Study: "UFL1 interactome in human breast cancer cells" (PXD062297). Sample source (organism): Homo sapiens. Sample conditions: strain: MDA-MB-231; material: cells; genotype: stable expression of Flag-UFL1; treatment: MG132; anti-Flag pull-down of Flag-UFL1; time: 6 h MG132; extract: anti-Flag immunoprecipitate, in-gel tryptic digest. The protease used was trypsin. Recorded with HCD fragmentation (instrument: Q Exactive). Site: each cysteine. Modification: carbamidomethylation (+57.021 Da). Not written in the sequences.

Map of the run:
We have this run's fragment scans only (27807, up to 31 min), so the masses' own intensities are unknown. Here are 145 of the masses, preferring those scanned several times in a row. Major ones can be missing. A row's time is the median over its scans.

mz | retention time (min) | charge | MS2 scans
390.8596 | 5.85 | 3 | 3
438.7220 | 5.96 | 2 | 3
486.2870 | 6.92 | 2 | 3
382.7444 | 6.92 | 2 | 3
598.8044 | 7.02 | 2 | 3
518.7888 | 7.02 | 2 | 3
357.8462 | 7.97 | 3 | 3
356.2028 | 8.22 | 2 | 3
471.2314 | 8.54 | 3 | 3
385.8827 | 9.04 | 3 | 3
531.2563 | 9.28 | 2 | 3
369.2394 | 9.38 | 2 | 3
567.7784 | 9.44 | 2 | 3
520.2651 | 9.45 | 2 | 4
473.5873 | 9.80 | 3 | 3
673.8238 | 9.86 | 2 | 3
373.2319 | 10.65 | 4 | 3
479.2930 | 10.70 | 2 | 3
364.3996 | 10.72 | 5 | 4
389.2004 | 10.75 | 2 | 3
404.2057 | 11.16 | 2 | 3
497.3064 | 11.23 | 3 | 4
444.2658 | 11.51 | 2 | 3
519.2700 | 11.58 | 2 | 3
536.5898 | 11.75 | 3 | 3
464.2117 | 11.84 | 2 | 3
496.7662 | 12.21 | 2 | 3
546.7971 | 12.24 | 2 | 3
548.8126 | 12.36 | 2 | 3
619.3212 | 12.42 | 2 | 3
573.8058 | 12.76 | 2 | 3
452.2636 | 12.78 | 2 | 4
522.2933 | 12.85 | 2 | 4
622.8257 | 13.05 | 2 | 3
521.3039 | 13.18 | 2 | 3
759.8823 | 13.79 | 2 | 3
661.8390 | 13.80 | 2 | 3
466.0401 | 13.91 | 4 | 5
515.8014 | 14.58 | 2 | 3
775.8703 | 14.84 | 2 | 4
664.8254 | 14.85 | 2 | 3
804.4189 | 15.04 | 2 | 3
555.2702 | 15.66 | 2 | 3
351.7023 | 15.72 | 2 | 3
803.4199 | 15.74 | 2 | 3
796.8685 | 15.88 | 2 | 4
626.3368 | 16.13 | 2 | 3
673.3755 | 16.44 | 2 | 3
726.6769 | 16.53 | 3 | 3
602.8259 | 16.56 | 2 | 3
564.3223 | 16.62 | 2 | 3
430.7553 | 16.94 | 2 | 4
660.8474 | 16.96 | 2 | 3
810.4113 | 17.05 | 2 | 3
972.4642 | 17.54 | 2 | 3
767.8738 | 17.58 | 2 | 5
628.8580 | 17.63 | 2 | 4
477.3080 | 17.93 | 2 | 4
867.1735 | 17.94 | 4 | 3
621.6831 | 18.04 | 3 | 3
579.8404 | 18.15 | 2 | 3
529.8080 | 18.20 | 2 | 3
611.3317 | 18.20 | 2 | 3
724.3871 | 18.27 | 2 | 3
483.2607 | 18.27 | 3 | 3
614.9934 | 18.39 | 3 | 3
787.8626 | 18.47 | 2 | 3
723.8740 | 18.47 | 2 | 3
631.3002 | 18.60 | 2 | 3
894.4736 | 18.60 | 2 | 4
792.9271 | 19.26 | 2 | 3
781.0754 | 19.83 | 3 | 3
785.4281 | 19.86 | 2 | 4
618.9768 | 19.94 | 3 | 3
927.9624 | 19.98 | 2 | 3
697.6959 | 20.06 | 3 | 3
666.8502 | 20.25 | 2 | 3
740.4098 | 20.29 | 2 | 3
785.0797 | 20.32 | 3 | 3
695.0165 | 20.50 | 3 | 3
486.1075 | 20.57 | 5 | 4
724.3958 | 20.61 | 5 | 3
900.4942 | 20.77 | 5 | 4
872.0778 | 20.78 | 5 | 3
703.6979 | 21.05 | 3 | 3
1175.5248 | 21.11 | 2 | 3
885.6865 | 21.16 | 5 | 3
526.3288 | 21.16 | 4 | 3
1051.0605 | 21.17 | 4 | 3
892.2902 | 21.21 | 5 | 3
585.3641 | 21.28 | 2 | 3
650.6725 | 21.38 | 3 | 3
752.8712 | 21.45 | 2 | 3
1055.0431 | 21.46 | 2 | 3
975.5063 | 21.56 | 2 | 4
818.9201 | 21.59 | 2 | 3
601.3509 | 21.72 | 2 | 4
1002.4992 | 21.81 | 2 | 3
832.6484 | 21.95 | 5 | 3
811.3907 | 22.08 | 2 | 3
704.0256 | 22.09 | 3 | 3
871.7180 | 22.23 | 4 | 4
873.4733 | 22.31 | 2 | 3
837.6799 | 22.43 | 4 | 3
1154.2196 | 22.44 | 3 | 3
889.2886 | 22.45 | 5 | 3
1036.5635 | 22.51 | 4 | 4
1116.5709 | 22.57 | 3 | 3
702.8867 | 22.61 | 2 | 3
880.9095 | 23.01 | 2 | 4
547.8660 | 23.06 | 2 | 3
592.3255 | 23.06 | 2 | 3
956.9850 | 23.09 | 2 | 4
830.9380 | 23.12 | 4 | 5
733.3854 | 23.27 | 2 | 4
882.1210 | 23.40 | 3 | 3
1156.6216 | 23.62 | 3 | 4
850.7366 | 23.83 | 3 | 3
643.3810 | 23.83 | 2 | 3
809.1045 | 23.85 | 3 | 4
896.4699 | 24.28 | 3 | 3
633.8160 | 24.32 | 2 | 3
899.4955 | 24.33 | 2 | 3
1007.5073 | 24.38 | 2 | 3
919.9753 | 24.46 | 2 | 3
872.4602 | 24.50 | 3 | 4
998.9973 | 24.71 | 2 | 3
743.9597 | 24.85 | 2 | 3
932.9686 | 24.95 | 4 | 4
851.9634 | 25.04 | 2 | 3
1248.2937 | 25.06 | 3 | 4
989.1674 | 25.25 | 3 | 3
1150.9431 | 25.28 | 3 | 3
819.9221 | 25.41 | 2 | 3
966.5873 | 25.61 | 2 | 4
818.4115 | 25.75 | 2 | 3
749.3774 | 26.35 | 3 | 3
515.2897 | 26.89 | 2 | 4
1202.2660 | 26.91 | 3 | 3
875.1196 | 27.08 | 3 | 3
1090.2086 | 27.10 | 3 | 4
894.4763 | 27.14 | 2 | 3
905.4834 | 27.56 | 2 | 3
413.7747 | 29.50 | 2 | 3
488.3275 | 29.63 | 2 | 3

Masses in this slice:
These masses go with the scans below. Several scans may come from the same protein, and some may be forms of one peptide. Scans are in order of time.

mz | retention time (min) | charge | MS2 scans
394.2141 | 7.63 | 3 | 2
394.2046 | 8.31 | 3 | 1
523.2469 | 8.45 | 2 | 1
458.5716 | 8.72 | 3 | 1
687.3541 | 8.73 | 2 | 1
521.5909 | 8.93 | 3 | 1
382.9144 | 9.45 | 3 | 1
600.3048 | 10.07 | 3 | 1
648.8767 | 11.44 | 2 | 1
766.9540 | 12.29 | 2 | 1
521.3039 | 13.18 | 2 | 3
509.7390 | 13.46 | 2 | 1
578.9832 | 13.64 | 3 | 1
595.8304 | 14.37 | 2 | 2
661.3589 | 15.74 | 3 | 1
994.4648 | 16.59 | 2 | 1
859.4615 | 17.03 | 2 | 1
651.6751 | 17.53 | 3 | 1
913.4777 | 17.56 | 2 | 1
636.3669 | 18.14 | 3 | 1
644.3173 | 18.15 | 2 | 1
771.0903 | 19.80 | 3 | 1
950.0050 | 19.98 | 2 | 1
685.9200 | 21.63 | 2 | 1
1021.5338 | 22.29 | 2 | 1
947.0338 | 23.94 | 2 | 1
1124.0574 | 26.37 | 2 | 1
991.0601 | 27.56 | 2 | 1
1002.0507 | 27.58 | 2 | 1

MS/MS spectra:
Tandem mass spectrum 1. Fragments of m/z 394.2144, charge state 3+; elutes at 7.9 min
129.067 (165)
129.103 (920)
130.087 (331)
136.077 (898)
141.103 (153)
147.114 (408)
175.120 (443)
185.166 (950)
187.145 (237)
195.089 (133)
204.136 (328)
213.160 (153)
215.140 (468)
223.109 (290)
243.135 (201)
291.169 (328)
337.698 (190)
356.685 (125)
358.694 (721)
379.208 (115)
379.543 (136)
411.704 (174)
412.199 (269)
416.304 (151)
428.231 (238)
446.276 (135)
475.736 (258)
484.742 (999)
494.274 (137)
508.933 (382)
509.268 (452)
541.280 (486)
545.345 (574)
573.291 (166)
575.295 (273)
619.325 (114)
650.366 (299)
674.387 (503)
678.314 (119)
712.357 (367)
Peak annotations:
m/z 129.067: internal GA
m/z 129.103: y1-H2O
m/z 130.087: y1-NH3
m/z 147.114: y1
m/z 185.166: a2
m/z 204.136: y2
m/z 213.160: b2
m/z 291.169: y3
m/z 356.685: y6++
m/z 411.704: y7-H2O++
m/z 412.199: y7-NH3++
m/z 428.231: y4
m/z 475.736: y9-H2O++
m/z 484.742: y9++
m/z 541.280: y10++
m/z 575.295: y5
m/z 712.357: y6
ID: VLGAQHFHSGK
Conf.: 99%

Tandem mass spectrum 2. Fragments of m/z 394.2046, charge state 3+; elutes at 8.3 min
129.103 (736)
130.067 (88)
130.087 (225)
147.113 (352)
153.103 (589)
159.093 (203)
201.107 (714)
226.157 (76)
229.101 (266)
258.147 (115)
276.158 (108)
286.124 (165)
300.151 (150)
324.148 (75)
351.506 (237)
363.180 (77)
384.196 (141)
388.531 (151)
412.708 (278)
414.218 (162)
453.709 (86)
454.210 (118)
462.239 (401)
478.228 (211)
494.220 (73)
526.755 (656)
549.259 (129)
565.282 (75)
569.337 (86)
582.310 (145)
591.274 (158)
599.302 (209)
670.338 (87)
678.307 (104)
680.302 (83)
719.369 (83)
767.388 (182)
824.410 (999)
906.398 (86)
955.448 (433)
Peak annotations:
m/z 129.103: y1-H2O
m/z 130.067: y2-NH3++
m/z 130.087: y1-NH3
m/z 147.113: y1
m/z 159.093: W immonium
m/z 201.107: internal PM-CO
m/z 226.157: b2
m/z 229.101: internal PM
m/z 258.147: y2-H2O
m/z 276.158: y2
m/z 286.124: internal PMG
m/z 300.151: y4++
m/z 324.148: internal HW
m/z 351.506: y9+++
m/z 363.180: internal GPAH
m/z 384.196: y6++
m/z 388.531: precursor-NH3+++
m/z 412.708: y7++
m/z 414.218: b4
m/z 462.239: y3
m/z 478.228: y8++
m/z 526.755: y9++
m/z 565.282: b6-NH3
m/z 582.310: b6
m/z 591.274: internal PMGPAH
m/z 599.302: y4
m/z 670.338: y5
m/z 719.369: b7
m/z 767.388: y6
m/z 824.410: y7
m/z 955.448: y8
ID: KPMGPAHWEK
Conf.: 99%

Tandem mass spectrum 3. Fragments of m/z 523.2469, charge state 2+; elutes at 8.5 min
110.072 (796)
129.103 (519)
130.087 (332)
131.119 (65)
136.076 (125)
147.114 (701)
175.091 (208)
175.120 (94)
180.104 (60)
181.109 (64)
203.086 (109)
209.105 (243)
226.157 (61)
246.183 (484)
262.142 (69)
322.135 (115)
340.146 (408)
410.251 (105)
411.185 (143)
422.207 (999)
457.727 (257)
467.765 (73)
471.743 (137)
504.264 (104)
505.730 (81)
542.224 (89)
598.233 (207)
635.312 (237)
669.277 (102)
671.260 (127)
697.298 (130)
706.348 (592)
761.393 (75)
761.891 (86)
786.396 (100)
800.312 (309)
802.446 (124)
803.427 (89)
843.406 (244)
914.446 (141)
Peak annotations:
m/z 110.072: H immonium
m/z 129.103: y1-H2O
m/z 130.087: y1-NH3
m/z 147.114: y1
m/z 175.091: a2
m/z 181.109: internal AH-CO
m/z 203.086: b2
m/z 209.105: internal AH
m/z 246.183: y2
m/z 322.135: b3-H2O
m/z 340.146: b3
m/z 411.185: b4
m/z 422.207: y7++
m/z 457.727: y8++
m/z 504.264: y4
m/z 542.224: b5
m/z 635.312: y5
m/z 706.348: y6
m/z 800.312: b7
m/z 843.406: y7
m/z 914.446: y8
ID: MAHAMEEVK
Conf.: 99%

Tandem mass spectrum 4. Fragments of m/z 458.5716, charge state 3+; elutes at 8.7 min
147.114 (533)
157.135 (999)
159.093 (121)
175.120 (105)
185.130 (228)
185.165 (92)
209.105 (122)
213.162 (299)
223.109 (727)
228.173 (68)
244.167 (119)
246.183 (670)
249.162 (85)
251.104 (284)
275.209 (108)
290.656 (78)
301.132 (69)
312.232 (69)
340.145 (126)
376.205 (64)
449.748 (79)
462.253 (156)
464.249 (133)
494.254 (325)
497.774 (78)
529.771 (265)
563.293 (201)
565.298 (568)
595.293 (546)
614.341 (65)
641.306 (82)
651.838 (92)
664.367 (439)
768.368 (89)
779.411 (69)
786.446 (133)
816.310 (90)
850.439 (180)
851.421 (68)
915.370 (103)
Peak annotations:
m/z 147.114: y1
m/z 157.135: a2
m/z 185.130: b2
m/z 275.209: y2
m/z 340.145: internal MAH
m/z 462.253: y8-CH4SO++
m/z 494.254: y8++
m/z 497.774: y9-CH4SO++
m/z 529.771: y9++
m/z 563.293: y10-CH4SO++
m/z 595.293: y10++
m/z 651.838: y11++
m/z 786.446: y7-CH4SO
m/z 850.439: y7
ID: ALMAHAM[Oxidation]EEVKK
Conf.: 99%

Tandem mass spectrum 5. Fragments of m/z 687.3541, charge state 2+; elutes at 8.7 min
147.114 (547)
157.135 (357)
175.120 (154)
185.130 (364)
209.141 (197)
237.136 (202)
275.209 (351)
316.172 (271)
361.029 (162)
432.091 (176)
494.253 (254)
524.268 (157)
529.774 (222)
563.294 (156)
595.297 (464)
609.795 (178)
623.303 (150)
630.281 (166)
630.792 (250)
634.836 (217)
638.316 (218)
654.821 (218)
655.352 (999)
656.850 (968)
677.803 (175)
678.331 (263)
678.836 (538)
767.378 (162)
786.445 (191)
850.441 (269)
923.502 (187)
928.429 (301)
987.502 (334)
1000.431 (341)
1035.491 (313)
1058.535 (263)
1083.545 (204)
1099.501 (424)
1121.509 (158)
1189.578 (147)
Same neutral mass as scan 4, in a different charge state and at about the same time. Recurring here: scan 4's b2, y1, y2, y7, y8++ and y9++.
Peak annotations:
m/z 147.114: y1
m/z 157.135: a2
m/z 185.130: b2
m/z 275.209: y2
m/z 316.172: b3
m/z 494.253: y8++
m/z 524.268: b5
m/z 529.774: y9++
m/z 655.352: precursor-CH4SO++
m/z 678.836: precursor-NH3++
m/z 786.445: y7-CH4SO
m/z 850.441: y7
m/z 923.502: y8-CH4SO
m/z 987.502: y8
m/z 1000.431: b9
m/z 1058.535: y9
m/z 1099.501: b10
m/z 1189.578: y10
ID: ALMAHAM[Oxidation]EEVKK
Conf.: 99%

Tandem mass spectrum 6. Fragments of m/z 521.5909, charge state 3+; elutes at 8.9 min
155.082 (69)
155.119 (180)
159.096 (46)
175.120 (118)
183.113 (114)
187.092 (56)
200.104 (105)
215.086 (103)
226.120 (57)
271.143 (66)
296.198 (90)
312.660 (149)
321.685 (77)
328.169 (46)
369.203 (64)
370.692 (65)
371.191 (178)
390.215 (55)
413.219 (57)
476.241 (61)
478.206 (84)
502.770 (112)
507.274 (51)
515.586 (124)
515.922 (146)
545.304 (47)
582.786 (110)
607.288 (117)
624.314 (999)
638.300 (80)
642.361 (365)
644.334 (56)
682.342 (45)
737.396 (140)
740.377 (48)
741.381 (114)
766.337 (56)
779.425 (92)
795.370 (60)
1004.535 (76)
Peak annotations:
m/z 175.120: y1
m/z 200.104: b2
m/z 271.143: b3
m/z 321.685: y6++
m/z 390.215: y7++
m/z 502.770: y9++
m/z 515.586: precursor-H2O+++
m/z 515.922: precursor-NH3+++
m/z 545.304: y5
m/z 582.786: y10++
m/z 638.300: y11-NH3++
m/z 642.361: y6
m/z 682.342: y12++
m/z 766.337: b7-H2O
m/z 779.425: y7
m/z 1004.535: y9
ID: QAAQCPQHPGEALR
Conf.: 99%

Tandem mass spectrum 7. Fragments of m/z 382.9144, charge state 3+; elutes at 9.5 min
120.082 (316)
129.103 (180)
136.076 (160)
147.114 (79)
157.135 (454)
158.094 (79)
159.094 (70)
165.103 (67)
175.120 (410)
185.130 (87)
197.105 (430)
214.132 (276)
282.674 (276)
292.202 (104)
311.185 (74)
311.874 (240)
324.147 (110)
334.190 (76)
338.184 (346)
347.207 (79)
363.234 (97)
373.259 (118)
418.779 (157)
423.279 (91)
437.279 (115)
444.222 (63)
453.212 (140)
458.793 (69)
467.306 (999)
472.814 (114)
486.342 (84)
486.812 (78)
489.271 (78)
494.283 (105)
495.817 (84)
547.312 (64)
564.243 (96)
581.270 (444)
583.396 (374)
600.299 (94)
Peak annotations:
m/z 158.094: y1-NH3
m/z 175.120: y1
m/z 197.105: b2-NH3
m/z 214.132: b2
m/z 282.674: b5++
m/z 292.202: y5++
m/z 311.185: b3
m/z 311.874: y8+++
m/z 373.259: y3
m/z 418.779: y7++
m/z 437.279: b8++
m/z 458.793: y8-NH3++
m/z 467.306: y8++
m/z 486.342: y4
m/z 486.812: b9++
m/z 547.312: b5-NH3
m/z 583.396: y5
ID: GRPPRPLVVR
Conf.: 99%

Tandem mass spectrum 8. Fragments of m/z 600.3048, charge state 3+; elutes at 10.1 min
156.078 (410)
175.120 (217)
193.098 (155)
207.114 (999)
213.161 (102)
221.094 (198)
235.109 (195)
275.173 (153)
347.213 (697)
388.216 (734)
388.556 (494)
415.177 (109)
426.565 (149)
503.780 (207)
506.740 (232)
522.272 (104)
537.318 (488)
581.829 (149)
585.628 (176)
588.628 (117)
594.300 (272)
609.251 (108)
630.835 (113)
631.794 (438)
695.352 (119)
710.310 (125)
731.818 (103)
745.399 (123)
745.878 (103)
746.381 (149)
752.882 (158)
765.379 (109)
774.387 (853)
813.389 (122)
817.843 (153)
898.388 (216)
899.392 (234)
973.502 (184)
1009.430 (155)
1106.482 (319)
Peak annotations:
m/z 175.120: y1
m/z 207.114: a2
m/z 235.109: b2
m/z 347.213: y6++
m/z 503.780: y9++
m/z 522.272: y14+++
m/z 537.318: y5
m/z 581.829: y10++
m/z 594.300: precursor-H2O+++
m/z 630.835: y11-NH3++
m/z 631.794: b11++
m/z 695.352: y12-NH3++
m/z 745.878: y13-NH3++
m/z 746.381: y13-NH3++ isotope
m/z 774.387: y14-NH3++
m/z 1106.482: b10
ID: SFGTEDRPTDRPAPPR
Conf.: 90%

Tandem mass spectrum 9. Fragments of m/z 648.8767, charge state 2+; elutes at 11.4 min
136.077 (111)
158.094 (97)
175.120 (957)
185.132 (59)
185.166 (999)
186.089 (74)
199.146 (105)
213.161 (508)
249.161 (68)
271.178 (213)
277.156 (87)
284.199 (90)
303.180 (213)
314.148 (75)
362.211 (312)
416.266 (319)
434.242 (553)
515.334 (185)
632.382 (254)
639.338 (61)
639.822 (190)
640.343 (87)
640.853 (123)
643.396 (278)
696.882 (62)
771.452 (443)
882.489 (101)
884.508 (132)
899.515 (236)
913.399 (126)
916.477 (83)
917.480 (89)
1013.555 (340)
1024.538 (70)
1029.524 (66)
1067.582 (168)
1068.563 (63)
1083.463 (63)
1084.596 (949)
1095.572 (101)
Peak annotations:
m/z 158.094: y1-NH3
m/z 175.120: y1
m/z 185.166: a2
m/z 186.089: internal AN
m/z 213.161: b2
m/z 284.199: b3
m/z 303.180: y2
m/z 314.148: internal ANQ
m/z 416.266: y3
m/z 515.334: y4
m/z 643.396: y5
m/z 771.452: y6
m/z 882.489: y7-NH3
m/z 899.515: y7
m/z 1013.555: y8
m/z 1084.596: y9
ID: VIANQQQVLQR
Conf.: 99%

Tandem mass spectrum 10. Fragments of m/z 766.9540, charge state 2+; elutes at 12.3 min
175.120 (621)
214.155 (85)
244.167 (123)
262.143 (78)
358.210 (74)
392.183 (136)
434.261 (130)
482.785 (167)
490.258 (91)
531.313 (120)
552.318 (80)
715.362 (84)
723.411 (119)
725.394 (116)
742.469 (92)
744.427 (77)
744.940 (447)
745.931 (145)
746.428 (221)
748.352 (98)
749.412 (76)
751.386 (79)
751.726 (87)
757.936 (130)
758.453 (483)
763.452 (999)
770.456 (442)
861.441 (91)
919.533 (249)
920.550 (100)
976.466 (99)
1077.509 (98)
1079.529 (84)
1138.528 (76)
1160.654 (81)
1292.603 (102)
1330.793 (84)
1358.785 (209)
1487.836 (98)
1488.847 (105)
Peak annotations:
m/z 175.120: y1
m/z 358.210: y3-NH3
m/z 434.261: b9++
m/z 482.785: b10++
m/z 531.313: b11++
m/z 552.318: y5-NH3
m/z 746.428: y7-NH3
m/z 763.452: y7
m/z 770.456: b8
m/z 919.533: y9
m/z 1330.793: a14
m/z 1358.785: b14
ID: GATVTR[Dimethyl]GVPPPPTVR
Conf.: 35%
Other candidates: something else, 65%

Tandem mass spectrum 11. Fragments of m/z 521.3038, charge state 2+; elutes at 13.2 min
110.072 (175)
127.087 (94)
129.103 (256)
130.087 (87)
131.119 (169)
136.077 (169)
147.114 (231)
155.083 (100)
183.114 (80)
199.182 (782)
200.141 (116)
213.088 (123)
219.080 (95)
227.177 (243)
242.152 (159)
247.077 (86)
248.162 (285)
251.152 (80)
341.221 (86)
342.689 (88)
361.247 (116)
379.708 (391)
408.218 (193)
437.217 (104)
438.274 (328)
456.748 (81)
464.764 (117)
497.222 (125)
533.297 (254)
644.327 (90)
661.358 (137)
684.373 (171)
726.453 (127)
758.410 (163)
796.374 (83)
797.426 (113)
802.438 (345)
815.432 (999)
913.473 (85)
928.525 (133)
Peak annotations:
m/z 129.103: y1-H2O
m/z 130.087: y1-NH3
m/z 147.114: y1
m/z 199.182: a2
m/z 227.177: b2
m/z 242.152: internal LQ
m/z 379.708: y7++
m/z 408.218: y8++
m/z 464.764: y9++
m/z 758.410: y7
m/z 797.426: y8-H2O
m/z 815.432: y8
ID: LLGDASLQPK
Conf.: 90%

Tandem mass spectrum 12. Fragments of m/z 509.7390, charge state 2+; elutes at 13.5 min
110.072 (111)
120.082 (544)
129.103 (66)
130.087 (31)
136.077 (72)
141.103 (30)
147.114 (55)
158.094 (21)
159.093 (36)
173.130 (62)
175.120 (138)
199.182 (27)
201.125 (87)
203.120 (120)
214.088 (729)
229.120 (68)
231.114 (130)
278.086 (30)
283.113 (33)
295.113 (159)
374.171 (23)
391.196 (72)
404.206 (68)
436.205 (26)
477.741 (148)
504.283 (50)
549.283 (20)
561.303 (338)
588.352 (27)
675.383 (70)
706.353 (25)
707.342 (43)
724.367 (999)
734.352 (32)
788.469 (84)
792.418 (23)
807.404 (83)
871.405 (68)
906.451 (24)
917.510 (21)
Peak annotations:
m/z 120.082: F immonium
m/z 158.094: y1-NH3
m/z 173.130: internal SL-CO
m/z 175.120: y1
m/z 201.125: internal SL
m/z 229.120: internal LD
m/z 231.114: b2-CH4SO
m/z 295.113: b2
m/z 477.741: precursor-CH4SO++
m/z 706.353: y6-H2O
m/z 707.342: y6-NH3
m/z 724.367: y6
ID: M[Oxidation]FSLDSFR
Conf.: 70%
Other candidates: something else, 30%

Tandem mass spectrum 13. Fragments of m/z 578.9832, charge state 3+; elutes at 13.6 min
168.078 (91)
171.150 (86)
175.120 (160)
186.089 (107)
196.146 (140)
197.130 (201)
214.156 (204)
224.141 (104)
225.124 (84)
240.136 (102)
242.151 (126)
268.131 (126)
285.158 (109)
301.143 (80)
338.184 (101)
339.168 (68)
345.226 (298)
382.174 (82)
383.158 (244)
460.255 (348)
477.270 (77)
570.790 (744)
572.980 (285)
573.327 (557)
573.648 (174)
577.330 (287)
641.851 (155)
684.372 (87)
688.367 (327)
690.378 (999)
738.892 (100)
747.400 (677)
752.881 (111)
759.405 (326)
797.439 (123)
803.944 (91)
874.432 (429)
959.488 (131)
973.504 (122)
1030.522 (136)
Peak annotations:
m/z 175.120: y1
m/z 214.156: a2
m/z 224.141: b2-H2O
m/z 225.124: b2-NH3
m/z 242.151: b2
m/z 285.158: y6-NH3++
m/z 338.184: b3-H2O
m/z 339.168: b3-NH3
m/z 477.270: y10++
m/z 572.980: precursor-H2O+++
m/z 577.330: y12++
m/z 641.851: y13++
m/z 690.378: y14++
m/z 738.892: y15-NH3++
m/z 747.400: y15++
m/z 797.439: y9
m/z 803.944: y16++
ID: QLNPESIRPGGPGGLSR
Conf.: 99%

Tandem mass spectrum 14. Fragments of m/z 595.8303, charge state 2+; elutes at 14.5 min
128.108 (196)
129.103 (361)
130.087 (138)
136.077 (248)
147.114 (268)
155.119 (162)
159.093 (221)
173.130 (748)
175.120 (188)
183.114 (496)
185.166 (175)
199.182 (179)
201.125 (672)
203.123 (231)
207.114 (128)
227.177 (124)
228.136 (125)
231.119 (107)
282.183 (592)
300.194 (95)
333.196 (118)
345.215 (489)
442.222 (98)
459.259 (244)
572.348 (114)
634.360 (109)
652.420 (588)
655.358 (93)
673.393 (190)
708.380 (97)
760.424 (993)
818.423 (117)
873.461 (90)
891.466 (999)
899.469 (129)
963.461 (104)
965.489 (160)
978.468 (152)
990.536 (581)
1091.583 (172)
Peak annotations:
m/z 129.103: y1-H2O
m/z 130.087: y1-NH3
m/z 147.114: y1
m/z 173.130: a2
m/z 183.114: b2-H2O
m/z 201.125: b2
m/z 203.123: internal VM-CO
m/z 228.136: internal IN
m/z 231.119: internal VM
m/z 282.183: b3-H2O
m/z 300.194: b3
m/z 345.215: y3
m/z 459.259: y4
m/z 572.348: y5
m/z 673.393: y6
m/z 760.424: y7
m/z 873.461: y8-H2O
m/z 891.466: y8
m/z 990.536: y9
m/z 1091.583: y10
ID: VTVMSTINPTK
Conf.: 99%

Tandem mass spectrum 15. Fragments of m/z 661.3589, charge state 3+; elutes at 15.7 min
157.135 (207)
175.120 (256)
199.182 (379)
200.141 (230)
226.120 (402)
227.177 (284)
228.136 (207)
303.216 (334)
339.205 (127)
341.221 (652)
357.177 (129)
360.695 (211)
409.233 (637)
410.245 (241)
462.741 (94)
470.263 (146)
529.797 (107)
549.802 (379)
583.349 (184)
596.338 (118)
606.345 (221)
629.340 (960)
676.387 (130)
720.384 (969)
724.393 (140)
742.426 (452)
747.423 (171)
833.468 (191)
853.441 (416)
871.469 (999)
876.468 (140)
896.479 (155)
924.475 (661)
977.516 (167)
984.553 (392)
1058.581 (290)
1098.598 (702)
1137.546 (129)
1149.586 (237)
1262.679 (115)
Peak annotations:
m/z 175.120: y1
m/z 339.205: internal PQL
m/z 360.695: y6++
m/z 409.233: y3
m/z 410.245: internal APQL
m/z 462.741: b8++
m/z 529.797: y9++
m/z 596.338: b5
m/z 720.384: y6
m/z 724.393: b6
m/z 833.468: y7
m/z 853.441: b7
m/z 896.479: a8
m/z 924.475: b8
m/z 1058.581: y9
m/z 1149.586: b10
m/z 1262.679: b11
ID: RGPVWQEAPQLPVDPHR
Conf.: 90%

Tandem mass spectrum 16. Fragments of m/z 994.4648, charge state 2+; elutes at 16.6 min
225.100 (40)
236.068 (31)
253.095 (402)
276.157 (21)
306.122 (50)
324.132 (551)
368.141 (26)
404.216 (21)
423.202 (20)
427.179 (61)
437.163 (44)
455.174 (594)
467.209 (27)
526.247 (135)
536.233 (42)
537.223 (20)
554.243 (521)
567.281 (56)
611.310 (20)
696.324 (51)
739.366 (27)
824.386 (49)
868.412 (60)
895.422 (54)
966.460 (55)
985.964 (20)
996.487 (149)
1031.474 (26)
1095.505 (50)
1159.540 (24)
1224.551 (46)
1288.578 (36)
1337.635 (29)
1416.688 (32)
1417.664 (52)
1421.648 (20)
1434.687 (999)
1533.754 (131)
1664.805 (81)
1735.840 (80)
Peak annotations:
m/z 225.100: a2
m/z 253.095: b2
m/z 276.157: y2
m/z 306.122: b3-H2O
m/z 324.132: b3
m/z 404.216: y3
m/z 427.179: a4
m/z 437.163: b4-H2O
m/z 455.174: b4
m/z 526.247: a5
m/z 536.233: b5-H2O
m/z 554.243: b5
m/z 567.281: y4
m/z 611.310: internal PLEEAA
m/z 696.324: y5
m/z 824.386: y6
m/z 868.412: y15++
m/z 895.422: y7
m/z 966.460: y8
m/z 1095.505: y9
m/z 1224.551: y10
m/z 1337.635: y11
m/z 1417.664: y12-NH3
m/z 1421.648: b13
m/z 1434.687: y12
m/z 1533.754: y13
m/z 1664.805: y14
m/z 1735.840: y15
ID: DHAMVPLEEAAQEYQEK
Conf.: 99%

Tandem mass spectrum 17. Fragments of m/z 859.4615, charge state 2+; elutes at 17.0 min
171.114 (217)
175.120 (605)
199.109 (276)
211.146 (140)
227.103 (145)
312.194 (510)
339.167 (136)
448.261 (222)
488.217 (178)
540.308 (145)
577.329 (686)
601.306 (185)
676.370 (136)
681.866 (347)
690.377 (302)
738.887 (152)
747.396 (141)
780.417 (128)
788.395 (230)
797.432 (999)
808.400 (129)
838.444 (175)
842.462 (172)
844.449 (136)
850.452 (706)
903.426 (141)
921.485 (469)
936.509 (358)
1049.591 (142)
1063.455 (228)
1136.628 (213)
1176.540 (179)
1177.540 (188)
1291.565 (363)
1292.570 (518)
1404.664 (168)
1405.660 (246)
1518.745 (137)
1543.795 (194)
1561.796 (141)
Compared with scan 13, the neutral mass is about 17.02 Da lighter. Shared peaks include scan 13's y1, y9, y12++, y14++ and y15++.
Peak annotations:
m/z 171.114: internal GL
m/z 175.120: y1
m/z 199.109: internal PE-CO
m/z 227.103: internal PE
m/z 339.167: b3
m/z 577.329: y12++
m/z 681.866: y14-NH3++
m/z 690.377: y14++
m/z 738.887: y15-NH3++
m/z 747.396: y15++
m/z 797.432: y9
m/z 850.452: precursor-H2O++
m/z 921.485: b8
m/z 936.509: y10-NH3
m/z 1049.591: y11-NH3
m/z 1136.628: y12-NH3
m/z 1543.795: b16
ID: [Gln->pyro-Glu]-QLNPESIRPGGPGGLSR
Conf.: 90%

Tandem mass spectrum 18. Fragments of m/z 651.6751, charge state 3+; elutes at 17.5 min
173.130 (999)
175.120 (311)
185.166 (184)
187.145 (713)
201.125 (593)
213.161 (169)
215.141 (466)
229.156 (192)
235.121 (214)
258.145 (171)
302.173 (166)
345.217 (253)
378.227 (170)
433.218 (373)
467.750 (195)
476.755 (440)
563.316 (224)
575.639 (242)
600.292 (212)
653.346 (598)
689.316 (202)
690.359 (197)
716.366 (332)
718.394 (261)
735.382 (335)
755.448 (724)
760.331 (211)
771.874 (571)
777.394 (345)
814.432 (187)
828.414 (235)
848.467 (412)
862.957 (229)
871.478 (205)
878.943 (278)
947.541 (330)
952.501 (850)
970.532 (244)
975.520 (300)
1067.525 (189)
Peak annotations:
m/z 175.120: y1
m/z 201.125: a2
m/z 378.227: y7++
m/z 563.316: y10++
m/z 575.639: y15+++
m/z 755.448: y7
m/z 814.432: y14++
m/z 828.414: b7
m/z 862.957: y15++
ID: LDPHLDHPCLPLAEAVR
Conf.: 90%

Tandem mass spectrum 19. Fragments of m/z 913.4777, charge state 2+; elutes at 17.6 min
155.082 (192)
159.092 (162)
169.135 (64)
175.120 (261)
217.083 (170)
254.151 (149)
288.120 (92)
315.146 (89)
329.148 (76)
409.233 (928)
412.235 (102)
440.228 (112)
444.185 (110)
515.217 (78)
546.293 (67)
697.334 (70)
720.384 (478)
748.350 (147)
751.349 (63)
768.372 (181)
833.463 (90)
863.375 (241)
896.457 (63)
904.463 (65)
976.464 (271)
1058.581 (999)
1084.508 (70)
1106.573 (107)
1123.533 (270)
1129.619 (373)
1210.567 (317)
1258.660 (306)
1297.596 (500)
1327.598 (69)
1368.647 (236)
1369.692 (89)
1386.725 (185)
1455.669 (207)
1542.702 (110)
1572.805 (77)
Relative to scan 15, the neutral mass is about 156.11 Da lighter. Recurring here: scan 15's y1, y3, y6, y7 and y9. Moved by the same mass: scan 15's b5 to 440.228 (b4 here), b7 to 697.334 (b6 here), b8 to 768.372 (b7 here), b11 to 1106.573 (b10 here).
Peak annotations:
m/z 155.082: b2
m/z 159.092: W immonium
m/z 175.120: y1
m/z 254.151: b3
m/z 315.146: internal WQ
m/z 329.148: internal QEA
m/z 409.233: y3
m/z 412.235: a4
m/z 440.228: b4
m/z 697.334: b6
m/z 720.384: y6
m/z 751.349: b7-NH3
m/z 768.372: b7
m/z 833.463: y7
m/z 904.463: precursor-H2O++
m/z 976.464: b9-NH3
m/z 1058.581: y9
m/z 1106.573: b10
m/z 1129.619: y10
m/z 1258.660: y11
m/z 1369.692: y12-NH3
m/z 1386.725: y12
m/z 1572.805: y13
ID: GPVWQEAPQLPVDPHR
Conf.: 99%

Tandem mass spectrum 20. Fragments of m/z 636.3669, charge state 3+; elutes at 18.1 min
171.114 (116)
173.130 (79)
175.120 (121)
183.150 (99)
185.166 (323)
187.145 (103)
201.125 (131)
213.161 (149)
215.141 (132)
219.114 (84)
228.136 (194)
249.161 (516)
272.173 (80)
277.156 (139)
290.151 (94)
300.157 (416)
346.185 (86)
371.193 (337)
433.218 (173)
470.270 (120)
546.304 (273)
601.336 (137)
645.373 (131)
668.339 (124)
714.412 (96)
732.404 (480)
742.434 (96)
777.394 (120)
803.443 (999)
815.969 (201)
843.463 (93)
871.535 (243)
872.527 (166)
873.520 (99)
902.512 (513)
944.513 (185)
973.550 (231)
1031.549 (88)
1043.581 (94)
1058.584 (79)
Peak annotations:
m/z 175.120: y1
m/z 249.161: a2
m/z 277.156: b2
m/z 742.434: y12++
m/z 815.969: y13++
m/z 1058.584: y8
ID: YLFALQLKRDLLEER
Conf.: 70%
Other candidates: something else, 30%

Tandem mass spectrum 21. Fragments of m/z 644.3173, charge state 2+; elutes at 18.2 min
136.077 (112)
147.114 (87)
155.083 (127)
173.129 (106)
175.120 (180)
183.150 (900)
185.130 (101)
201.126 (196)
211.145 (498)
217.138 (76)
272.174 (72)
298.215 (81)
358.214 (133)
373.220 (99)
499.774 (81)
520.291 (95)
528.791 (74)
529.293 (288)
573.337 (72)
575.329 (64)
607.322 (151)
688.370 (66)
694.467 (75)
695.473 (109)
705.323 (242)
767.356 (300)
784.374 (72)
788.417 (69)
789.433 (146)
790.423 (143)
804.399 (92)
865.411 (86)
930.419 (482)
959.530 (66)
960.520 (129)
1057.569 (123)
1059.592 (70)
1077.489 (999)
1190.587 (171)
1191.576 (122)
Peak annotations:
m/z 136.077: Y immonium
m/z 175.120: y1
m/z 183.150: a2
m/z 211.145: b2
m/z 358.214: b3
m/z 373.220: y3
m/z 520.291: y4
m/z 607.322: y5
m/z 767.356: y6
m/z 930.419: y7
m/z 1077.489: y8
ID: PIFYCSFPTR
Conf.: 99%

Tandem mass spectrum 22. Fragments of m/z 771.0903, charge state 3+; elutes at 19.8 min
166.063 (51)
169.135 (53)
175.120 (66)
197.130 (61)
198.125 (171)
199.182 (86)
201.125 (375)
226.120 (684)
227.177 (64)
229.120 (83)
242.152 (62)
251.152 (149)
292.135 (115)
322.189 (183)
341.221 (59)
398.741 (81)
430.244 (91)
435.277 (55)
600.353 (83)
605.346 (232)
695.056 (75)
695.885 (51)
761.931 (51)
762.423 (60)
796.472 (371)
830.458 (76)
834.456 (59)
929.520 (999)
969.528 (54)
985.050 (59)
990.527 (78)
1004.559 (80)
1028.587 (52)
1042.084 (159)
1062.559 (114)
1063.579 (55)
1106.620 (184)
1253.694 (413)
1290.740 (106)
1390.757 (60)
Peak annotations:
m/z 169.135: internal VP-CO
m/z 175.120: y1
m/z 197.130: internal VP
m/z 198.125: internal PQ-CO
m/z 201.125: a2
m/z 226.120: internal PQ
m/z 229.120: b2
m/z 251.152: internal LH
m/z 398.741: y8++
m/z 430.244: y4
m/z 600.353: y6
m/z 605.346: internal PGLSLH
m/z 695.056: y21+++
m/z 695.885: y14++
m/z 796.472: y8
m/z 929.520: y19++
m/z 1042.084: y21++
m/z 1253.694: y13
m/z 1390.757: y14
ID: DIPQPGLSLHPSSSVPVGLPTGR
Conf.: 90%

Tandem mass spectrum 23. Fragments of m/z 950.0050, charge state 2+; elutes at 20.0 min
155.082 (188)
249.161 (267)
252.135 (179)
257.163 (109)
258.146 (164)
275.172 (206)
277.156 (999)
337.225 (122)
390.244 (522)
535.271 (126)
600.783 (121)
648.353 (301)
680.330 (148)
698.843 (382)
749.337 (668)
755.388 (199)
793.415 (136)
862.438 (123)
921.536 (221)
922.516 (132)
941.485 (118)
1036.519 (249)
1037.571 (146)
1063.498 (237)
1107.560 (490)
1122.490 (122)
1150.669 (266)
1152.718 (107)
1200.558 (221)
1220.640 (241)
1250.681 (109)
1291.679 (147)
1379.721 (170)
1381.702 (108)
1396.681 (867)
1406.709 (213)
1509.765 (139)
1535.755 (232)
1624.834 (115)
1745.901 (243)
Peak annotations:
m/z 249.161: a2
m/z 257.163: y2-H2O
m/z 258.146: y2-NH3
m/z 275.172: y2
m/z 277.156: b2
m/z 390.244: b3
m/z 600.783: y10++
m/z 648.353: internal PVHSNI
m/z 698.843: y12++
m/z 749.337: y6
m/z 755.388: y13++
m/z 941.485: precursor-NH3++
m/z 1063.498: y9
m/z 1150.669: b10
m/z 1200.558: y10
m/z 1396.681: y12
m/z 1509.765: y13
m/z 1624.834: b14
ID: YLILPVHSNIPMMDQK
Conf.: 99%

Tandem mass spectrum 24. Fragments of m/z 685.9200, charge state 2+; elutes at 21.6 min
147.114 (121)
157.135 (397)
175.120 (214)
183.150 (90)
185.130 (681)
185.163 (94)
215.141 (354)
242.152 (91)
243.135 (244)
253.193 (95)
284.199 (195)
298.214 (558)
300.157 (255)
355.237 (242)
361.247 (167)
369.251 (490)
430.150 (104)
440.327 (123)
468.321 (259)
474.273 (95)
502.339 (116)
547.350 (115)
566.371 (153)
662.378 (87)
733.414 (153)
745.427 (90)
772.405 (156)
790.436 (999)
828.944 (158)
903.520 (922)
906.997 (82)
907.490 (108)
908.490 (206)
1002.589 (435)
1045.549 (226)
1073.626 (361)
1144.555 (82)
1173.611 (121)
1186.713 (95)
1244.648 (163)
Peak annotations:
m/z 147.114: y1
m/z 157.135: a2
m/z 185.130: b2
m/z 215.141: internal TL
m/z 242.152: internal IGA
m/z 284.199: internal LAV
m/z 298.214: b3
m/z 361.247: y3
m/z 369.251: b4
m/z 440.327: a5
m/z 468.321: b5
m/z 547.350: y5
m/z 662.378: y6
m/z 733.414: y7
m/z 790.436: y8
m/z 903.520: y9
m/z 1002.589: y10
m/z 1073.626: y11
m/z 1186.713: y12
ID: ALLAVIGADSVTLK
Conf.: 99%

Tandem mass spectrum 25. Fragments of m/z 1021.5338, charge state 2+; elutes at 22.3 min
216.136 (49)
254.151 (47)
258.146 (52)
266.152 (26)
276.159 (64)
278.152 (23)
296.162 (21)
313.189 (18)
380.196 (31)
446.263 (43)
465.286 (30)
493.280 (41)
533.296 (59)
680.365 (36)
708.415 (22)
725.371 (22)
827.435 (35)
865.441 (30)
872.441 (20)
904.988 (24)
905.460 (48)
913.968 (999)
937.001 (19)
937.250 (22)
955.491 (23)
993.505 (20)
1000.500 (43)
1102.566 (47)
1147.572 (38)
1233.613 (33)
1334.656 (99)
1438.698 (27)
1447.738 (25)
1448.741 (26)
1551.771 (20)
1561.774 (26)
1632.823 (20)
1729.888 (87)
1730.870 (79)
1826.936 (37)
Peak annotations:
m/z 216.136: b2
m/z 258.146: y2-H2O
m/z 266.152: internal PPA
m/z 276.159: y2
m/z 296.162: b3-NH3
m/z 313.189: b3
m/z 380.196: internal PPAN
m/z 446.263: y4
m/z 493.280: internal PPANI
m/z 533.296: y5
m/z 680.365: y6
m/z 708.415: b7
m/z 827.435: y7
m/z 865.441: y15++
m/z 905.460: y16-NH3++
m/z 913.968: y16++
m/z 955.491: y8
m/z 1102.566: y9
m/z 1233.613: y10
m/z 1334.656: y11
m/z 1447.738: y12
m/z 1448.741: y12 isotope
m/z 1561.774: y13
m/z 1632.823: y14
m/z 1729.888: y15
m/z 1826.936: y16
ID: SKPPANITMFQFFSGIEK
Conf.: 99%

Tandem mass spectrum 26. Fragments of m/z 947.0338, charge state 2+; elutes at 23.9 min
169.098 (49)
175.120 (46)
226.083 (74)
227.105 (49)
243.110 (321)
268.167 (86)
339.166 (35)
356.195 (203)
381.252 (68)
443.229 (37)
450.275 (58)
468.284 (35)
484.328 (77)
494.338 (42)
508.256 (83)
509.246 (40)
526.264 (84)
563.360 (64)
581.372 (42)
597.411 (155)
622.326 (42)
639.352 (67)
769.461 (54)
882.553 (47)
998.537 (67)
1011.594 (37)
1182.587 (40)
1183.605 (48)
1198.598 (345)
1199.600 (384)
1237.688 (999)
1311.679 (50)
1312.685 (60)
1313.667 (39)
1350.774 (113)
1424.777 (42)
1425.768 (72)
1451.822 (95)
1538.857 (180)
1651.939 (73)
Peak annotations:
m/z 175.120: y1
m/z 450.275: b5-H2O
m/z 468.284: b5
m/z 563.360: b6-H2O
m/z 581.372: b6
m/z 1198.598: y11
m/z 1199.600: y11 isotope
m/z 1311.679: y12
m/z 1312.685: y12 isotope
m/z 1424.777: y13
ID: SLPAVLLPGGPEVMELNR selected as M+1
Conf.: 60%
Other candidates: something else, 40%

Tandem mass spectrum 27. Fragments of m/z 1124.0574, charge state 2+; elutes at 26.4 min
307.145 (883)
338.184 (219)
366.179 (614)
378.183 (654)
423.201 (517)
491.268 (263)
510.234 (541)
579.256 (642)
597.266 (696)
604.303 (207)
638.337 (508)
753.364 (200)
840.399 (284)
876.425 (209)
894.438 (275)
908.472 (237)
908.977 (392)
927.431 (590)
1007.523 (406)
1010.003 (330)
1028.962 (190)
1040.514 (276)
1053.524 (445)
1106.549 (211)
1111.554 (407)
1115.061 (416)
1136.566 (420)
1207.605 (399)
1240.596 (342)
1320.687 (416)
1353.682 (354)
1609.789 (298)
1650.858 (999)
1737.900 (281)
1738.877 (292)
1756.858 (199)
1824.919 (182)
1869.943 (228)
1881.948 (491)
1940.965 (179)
Peak annotations:
m/z 307.145: y2
m/z 338.184: a3
m/z 366.179: b3
m/z 378.183: y3
m/z 423.201: b4
m/z 491.268: y4
m/z 510.234: b5
m/z 579.256: b6-H2O
m/z 597.266: b6
m/z 604.303: b12++
m/z 638.337: y5
m/z 753.364: y6
m/z 840.399: y7
m/z 876.425: b9-H2O
m/z 894.438: b9
m/z 927.431: y8
m/z 1007.523: b10
m/z 1010.003: y19++
m/z 1040.514: y9
m/z 1053.524: y20++
m/z 1111.554: y10
m/z 1115.061: precursor-H2O++
m/z 1136.566: b11
m/z 1207.605: b12
m/z 1240.596: y11
m/z 1320.687: b13
m/z 1353.682: y12
m/z 1609.789: b16
m/z 1650.858: y15
m/z 1756.858: b17
m/z 1824.919: y17
m/z 1869.943: b18
m/z 1881.948: y18
m/z 1940.965: b19
ID: [Acetyl]-VSHGSSPSLLEALSSDFLACK
Conf.: 99%

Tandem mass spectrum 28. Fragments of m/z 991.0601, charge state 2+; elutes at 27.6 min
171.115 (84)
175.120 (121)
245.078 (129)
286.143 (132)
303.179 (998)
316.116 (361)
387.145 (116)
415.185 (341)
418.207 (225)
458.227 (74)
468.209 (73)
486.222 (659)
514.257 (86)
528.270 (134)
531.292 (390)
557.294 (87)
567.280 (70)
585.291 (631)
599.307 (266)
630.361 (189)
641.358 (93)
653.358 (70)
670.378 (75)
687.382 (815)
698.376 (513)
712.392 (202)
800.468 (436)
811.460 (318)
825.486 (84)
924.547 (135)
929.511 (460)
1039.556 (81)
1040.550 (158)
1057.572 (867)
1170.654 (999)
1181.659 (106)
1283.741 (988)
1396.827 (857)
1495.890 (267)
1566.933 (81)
Peak annotations:
m/z 171.115: b2
m/z 175.120: y1
m/z 245.078: internal DE
m/z 286.143: b3
m/z 303.179: y2
m/z 316.116: internal DEA
m/z 415.185: b4
m/z 418.207: y3
m/z 458.227: a5
m/z 468.209: b5-H2O
m/z 486.222: b5
m/z 531.292: y4
m/z 557.294: a6
m/z 567.280: b6-H2O
m/z 585.291: b6
m/z 630.361: y5
m/z 670.378: a7
m/z 687.382: y6
m/z 698.376: b7
m/z 800.468: y7
m/z 811.460: b8
m/z 924.547: b9
m/z 929.511: y8
m/z 1039.556: y9-H2O
m/z 1040.550: y9-NH3
m/z 1057.572: y9
m/z 1170.654: y10
m/z 1181.659: b11
m/z 1283.741: y11
m/z 1396.827: y12
m/z 1495.890: y13
m/z 1566.933: y14
ID: AVDEAVILLQEIGVLDQR
Conf.: 99%

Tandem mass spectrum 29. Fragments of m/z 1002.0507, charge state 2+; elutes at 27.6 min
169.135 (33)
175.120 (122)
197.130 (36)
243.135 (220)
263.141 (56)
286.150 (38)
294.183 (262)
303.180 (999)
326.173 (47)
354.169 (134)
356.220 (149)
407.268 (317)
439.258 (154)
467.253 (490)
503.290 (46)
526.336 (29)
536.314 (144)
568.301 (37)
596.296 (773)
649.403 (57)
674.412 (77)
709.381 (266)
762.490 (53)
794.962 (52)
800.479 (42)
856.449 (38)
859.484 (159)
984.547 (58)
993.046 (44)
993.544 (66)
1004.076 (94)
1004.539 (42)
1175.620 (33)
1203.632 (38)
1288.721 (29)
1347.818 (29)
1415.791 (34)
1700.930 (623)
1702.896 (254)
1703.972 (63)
Peak annotations: none
ID: not identified

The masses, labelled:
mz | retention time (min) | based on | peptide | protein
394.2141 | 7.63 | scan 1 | VLGAQHFHSGK | TRIM21
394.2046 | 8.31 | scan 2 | KPMGPAHWEK | FAM98A
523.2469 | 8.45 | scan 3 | MAHAMEEVK | KHDRBS1
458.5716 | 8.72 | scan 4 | ALMAHAM[Oxidation]EEVKK | KHDRBS1
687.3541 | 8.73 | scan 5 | ALMAHAM[Oxidation]EEVKK | KHDRBS1
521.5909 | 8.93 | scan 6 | QAAQCPQHPGEALR | TRIM56
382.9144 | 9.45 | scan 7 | GRPPRPLVVR | PTOV1
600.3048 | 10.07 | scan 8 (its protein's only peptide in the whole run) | SFGTEDRPTDRPAPPR | LSM14B (rests on one peptide)
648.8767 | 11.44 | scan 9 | VIANQQQVLQR | PTOV1
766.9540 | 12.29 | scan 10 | GATVTR[Dimethyl]GVPPPPTVR (only a guess) | KHDRBS1, if the peptide is right
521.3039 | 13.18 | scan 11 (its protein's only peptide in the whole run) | LLGDASLQPK | CCDC17 (rests on one peptide)
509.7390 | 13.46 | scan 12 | M[Oxidation]FSLDSFR (uncertain) | DHX30, if the peptide is right
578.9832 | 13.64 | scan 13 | QLNPESIRPGGPGGLSR | DHX30
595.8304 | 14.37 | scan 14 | VTVMSTINPTK | PRP4K
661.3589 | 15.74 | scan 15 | RGPVWQEAPQLPVDPHR | DHX30
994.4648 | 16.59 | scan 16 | DHAMVPLEEAAQEYQEK | TRIM21
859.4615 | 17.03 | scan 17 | [Gln->pyro-Glu]-QLNPESIRPGGPGGLSR | DHX30
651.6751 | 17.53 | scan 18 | LDPHLDHPCLPLAEAVR | TRIM56
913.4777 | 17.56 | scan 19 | GPVWQEAPQLPVDPHR | DHX30
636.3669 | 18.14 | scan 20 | YLFALQLKRDLLEER (uncertain) | -
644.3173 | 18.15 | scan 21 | PIFYCSFPTR | TRIM56
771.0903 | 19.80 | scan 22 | DIPQPGLSLHPSSSVPVGLPTGR | ARHGEF28
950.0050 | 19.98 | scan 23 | YLILPVHSNIPMMDQK | DHX30
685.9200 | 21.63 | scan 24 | ALLAVIGADSVTLK | UTP6
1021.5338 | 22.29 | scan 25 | SKPPANITMFQFFSGIEK | FAM98A
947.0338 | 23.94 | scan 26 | SLPAVLLPGGPEVMELNR selected as M+1 (uncertain) | ARHGEF28, if the peptide is right
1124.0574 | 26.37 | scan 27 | [Acetyl]-VSHGSSPSLLEALSSDFLACK | TRIM56
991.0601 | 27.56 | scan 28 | AVDEAVILLQEIGVLDQR | DHX30
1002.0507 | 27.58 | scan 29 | unlabelled | -

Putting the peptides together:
- Scans 1 and 16: 2 peptides of E3 ubiquitin-protein ligase TRIM21 (TRIM21, P19474). These scans cover residues 122-138 and 331-341 of its 475 residues.
- Scans 2 and 25: 2 peptides of Protein FAM98A (FAM98A, Q8NCA5). These scans cover residues 156-173 and 194-203 of its 518 residues.
- Scans 3, 4 and 5: 2 peptides of KH domain-containing, RNA-binding, signal transduction-associated protein 1 (KHDRBS1, Q07666). These scans cover residues 242-253 of its 443 residues. Scan 10 may belong here too.
- Scans 6, 18, 21 and 27: 4 peptides of E3 ubiquitin-protein ligase TRIM56 (TRIM56, Q9BRZ2). These scans cover residues 2-22, 165-178, 194-210 and 491-500 of its 755 residues.
- Scans 7 and 9: 2 peptides of Prostate tumor-overexpressed gene 1 protein (PTOV1, Q86YD1). These scans cover residues 21-30 and 393-403 of its 416 residues.
- Scans 13, 15, 17, 19, 23 and 28: 5 peptides of ATP-dependent RNA helicase DHX30 (DHX30, Q7L2E3). These scans cover residues 167-183, 424-440, 699-714 and 847-864 of its 1194 residues. Scan 12 may belong here too.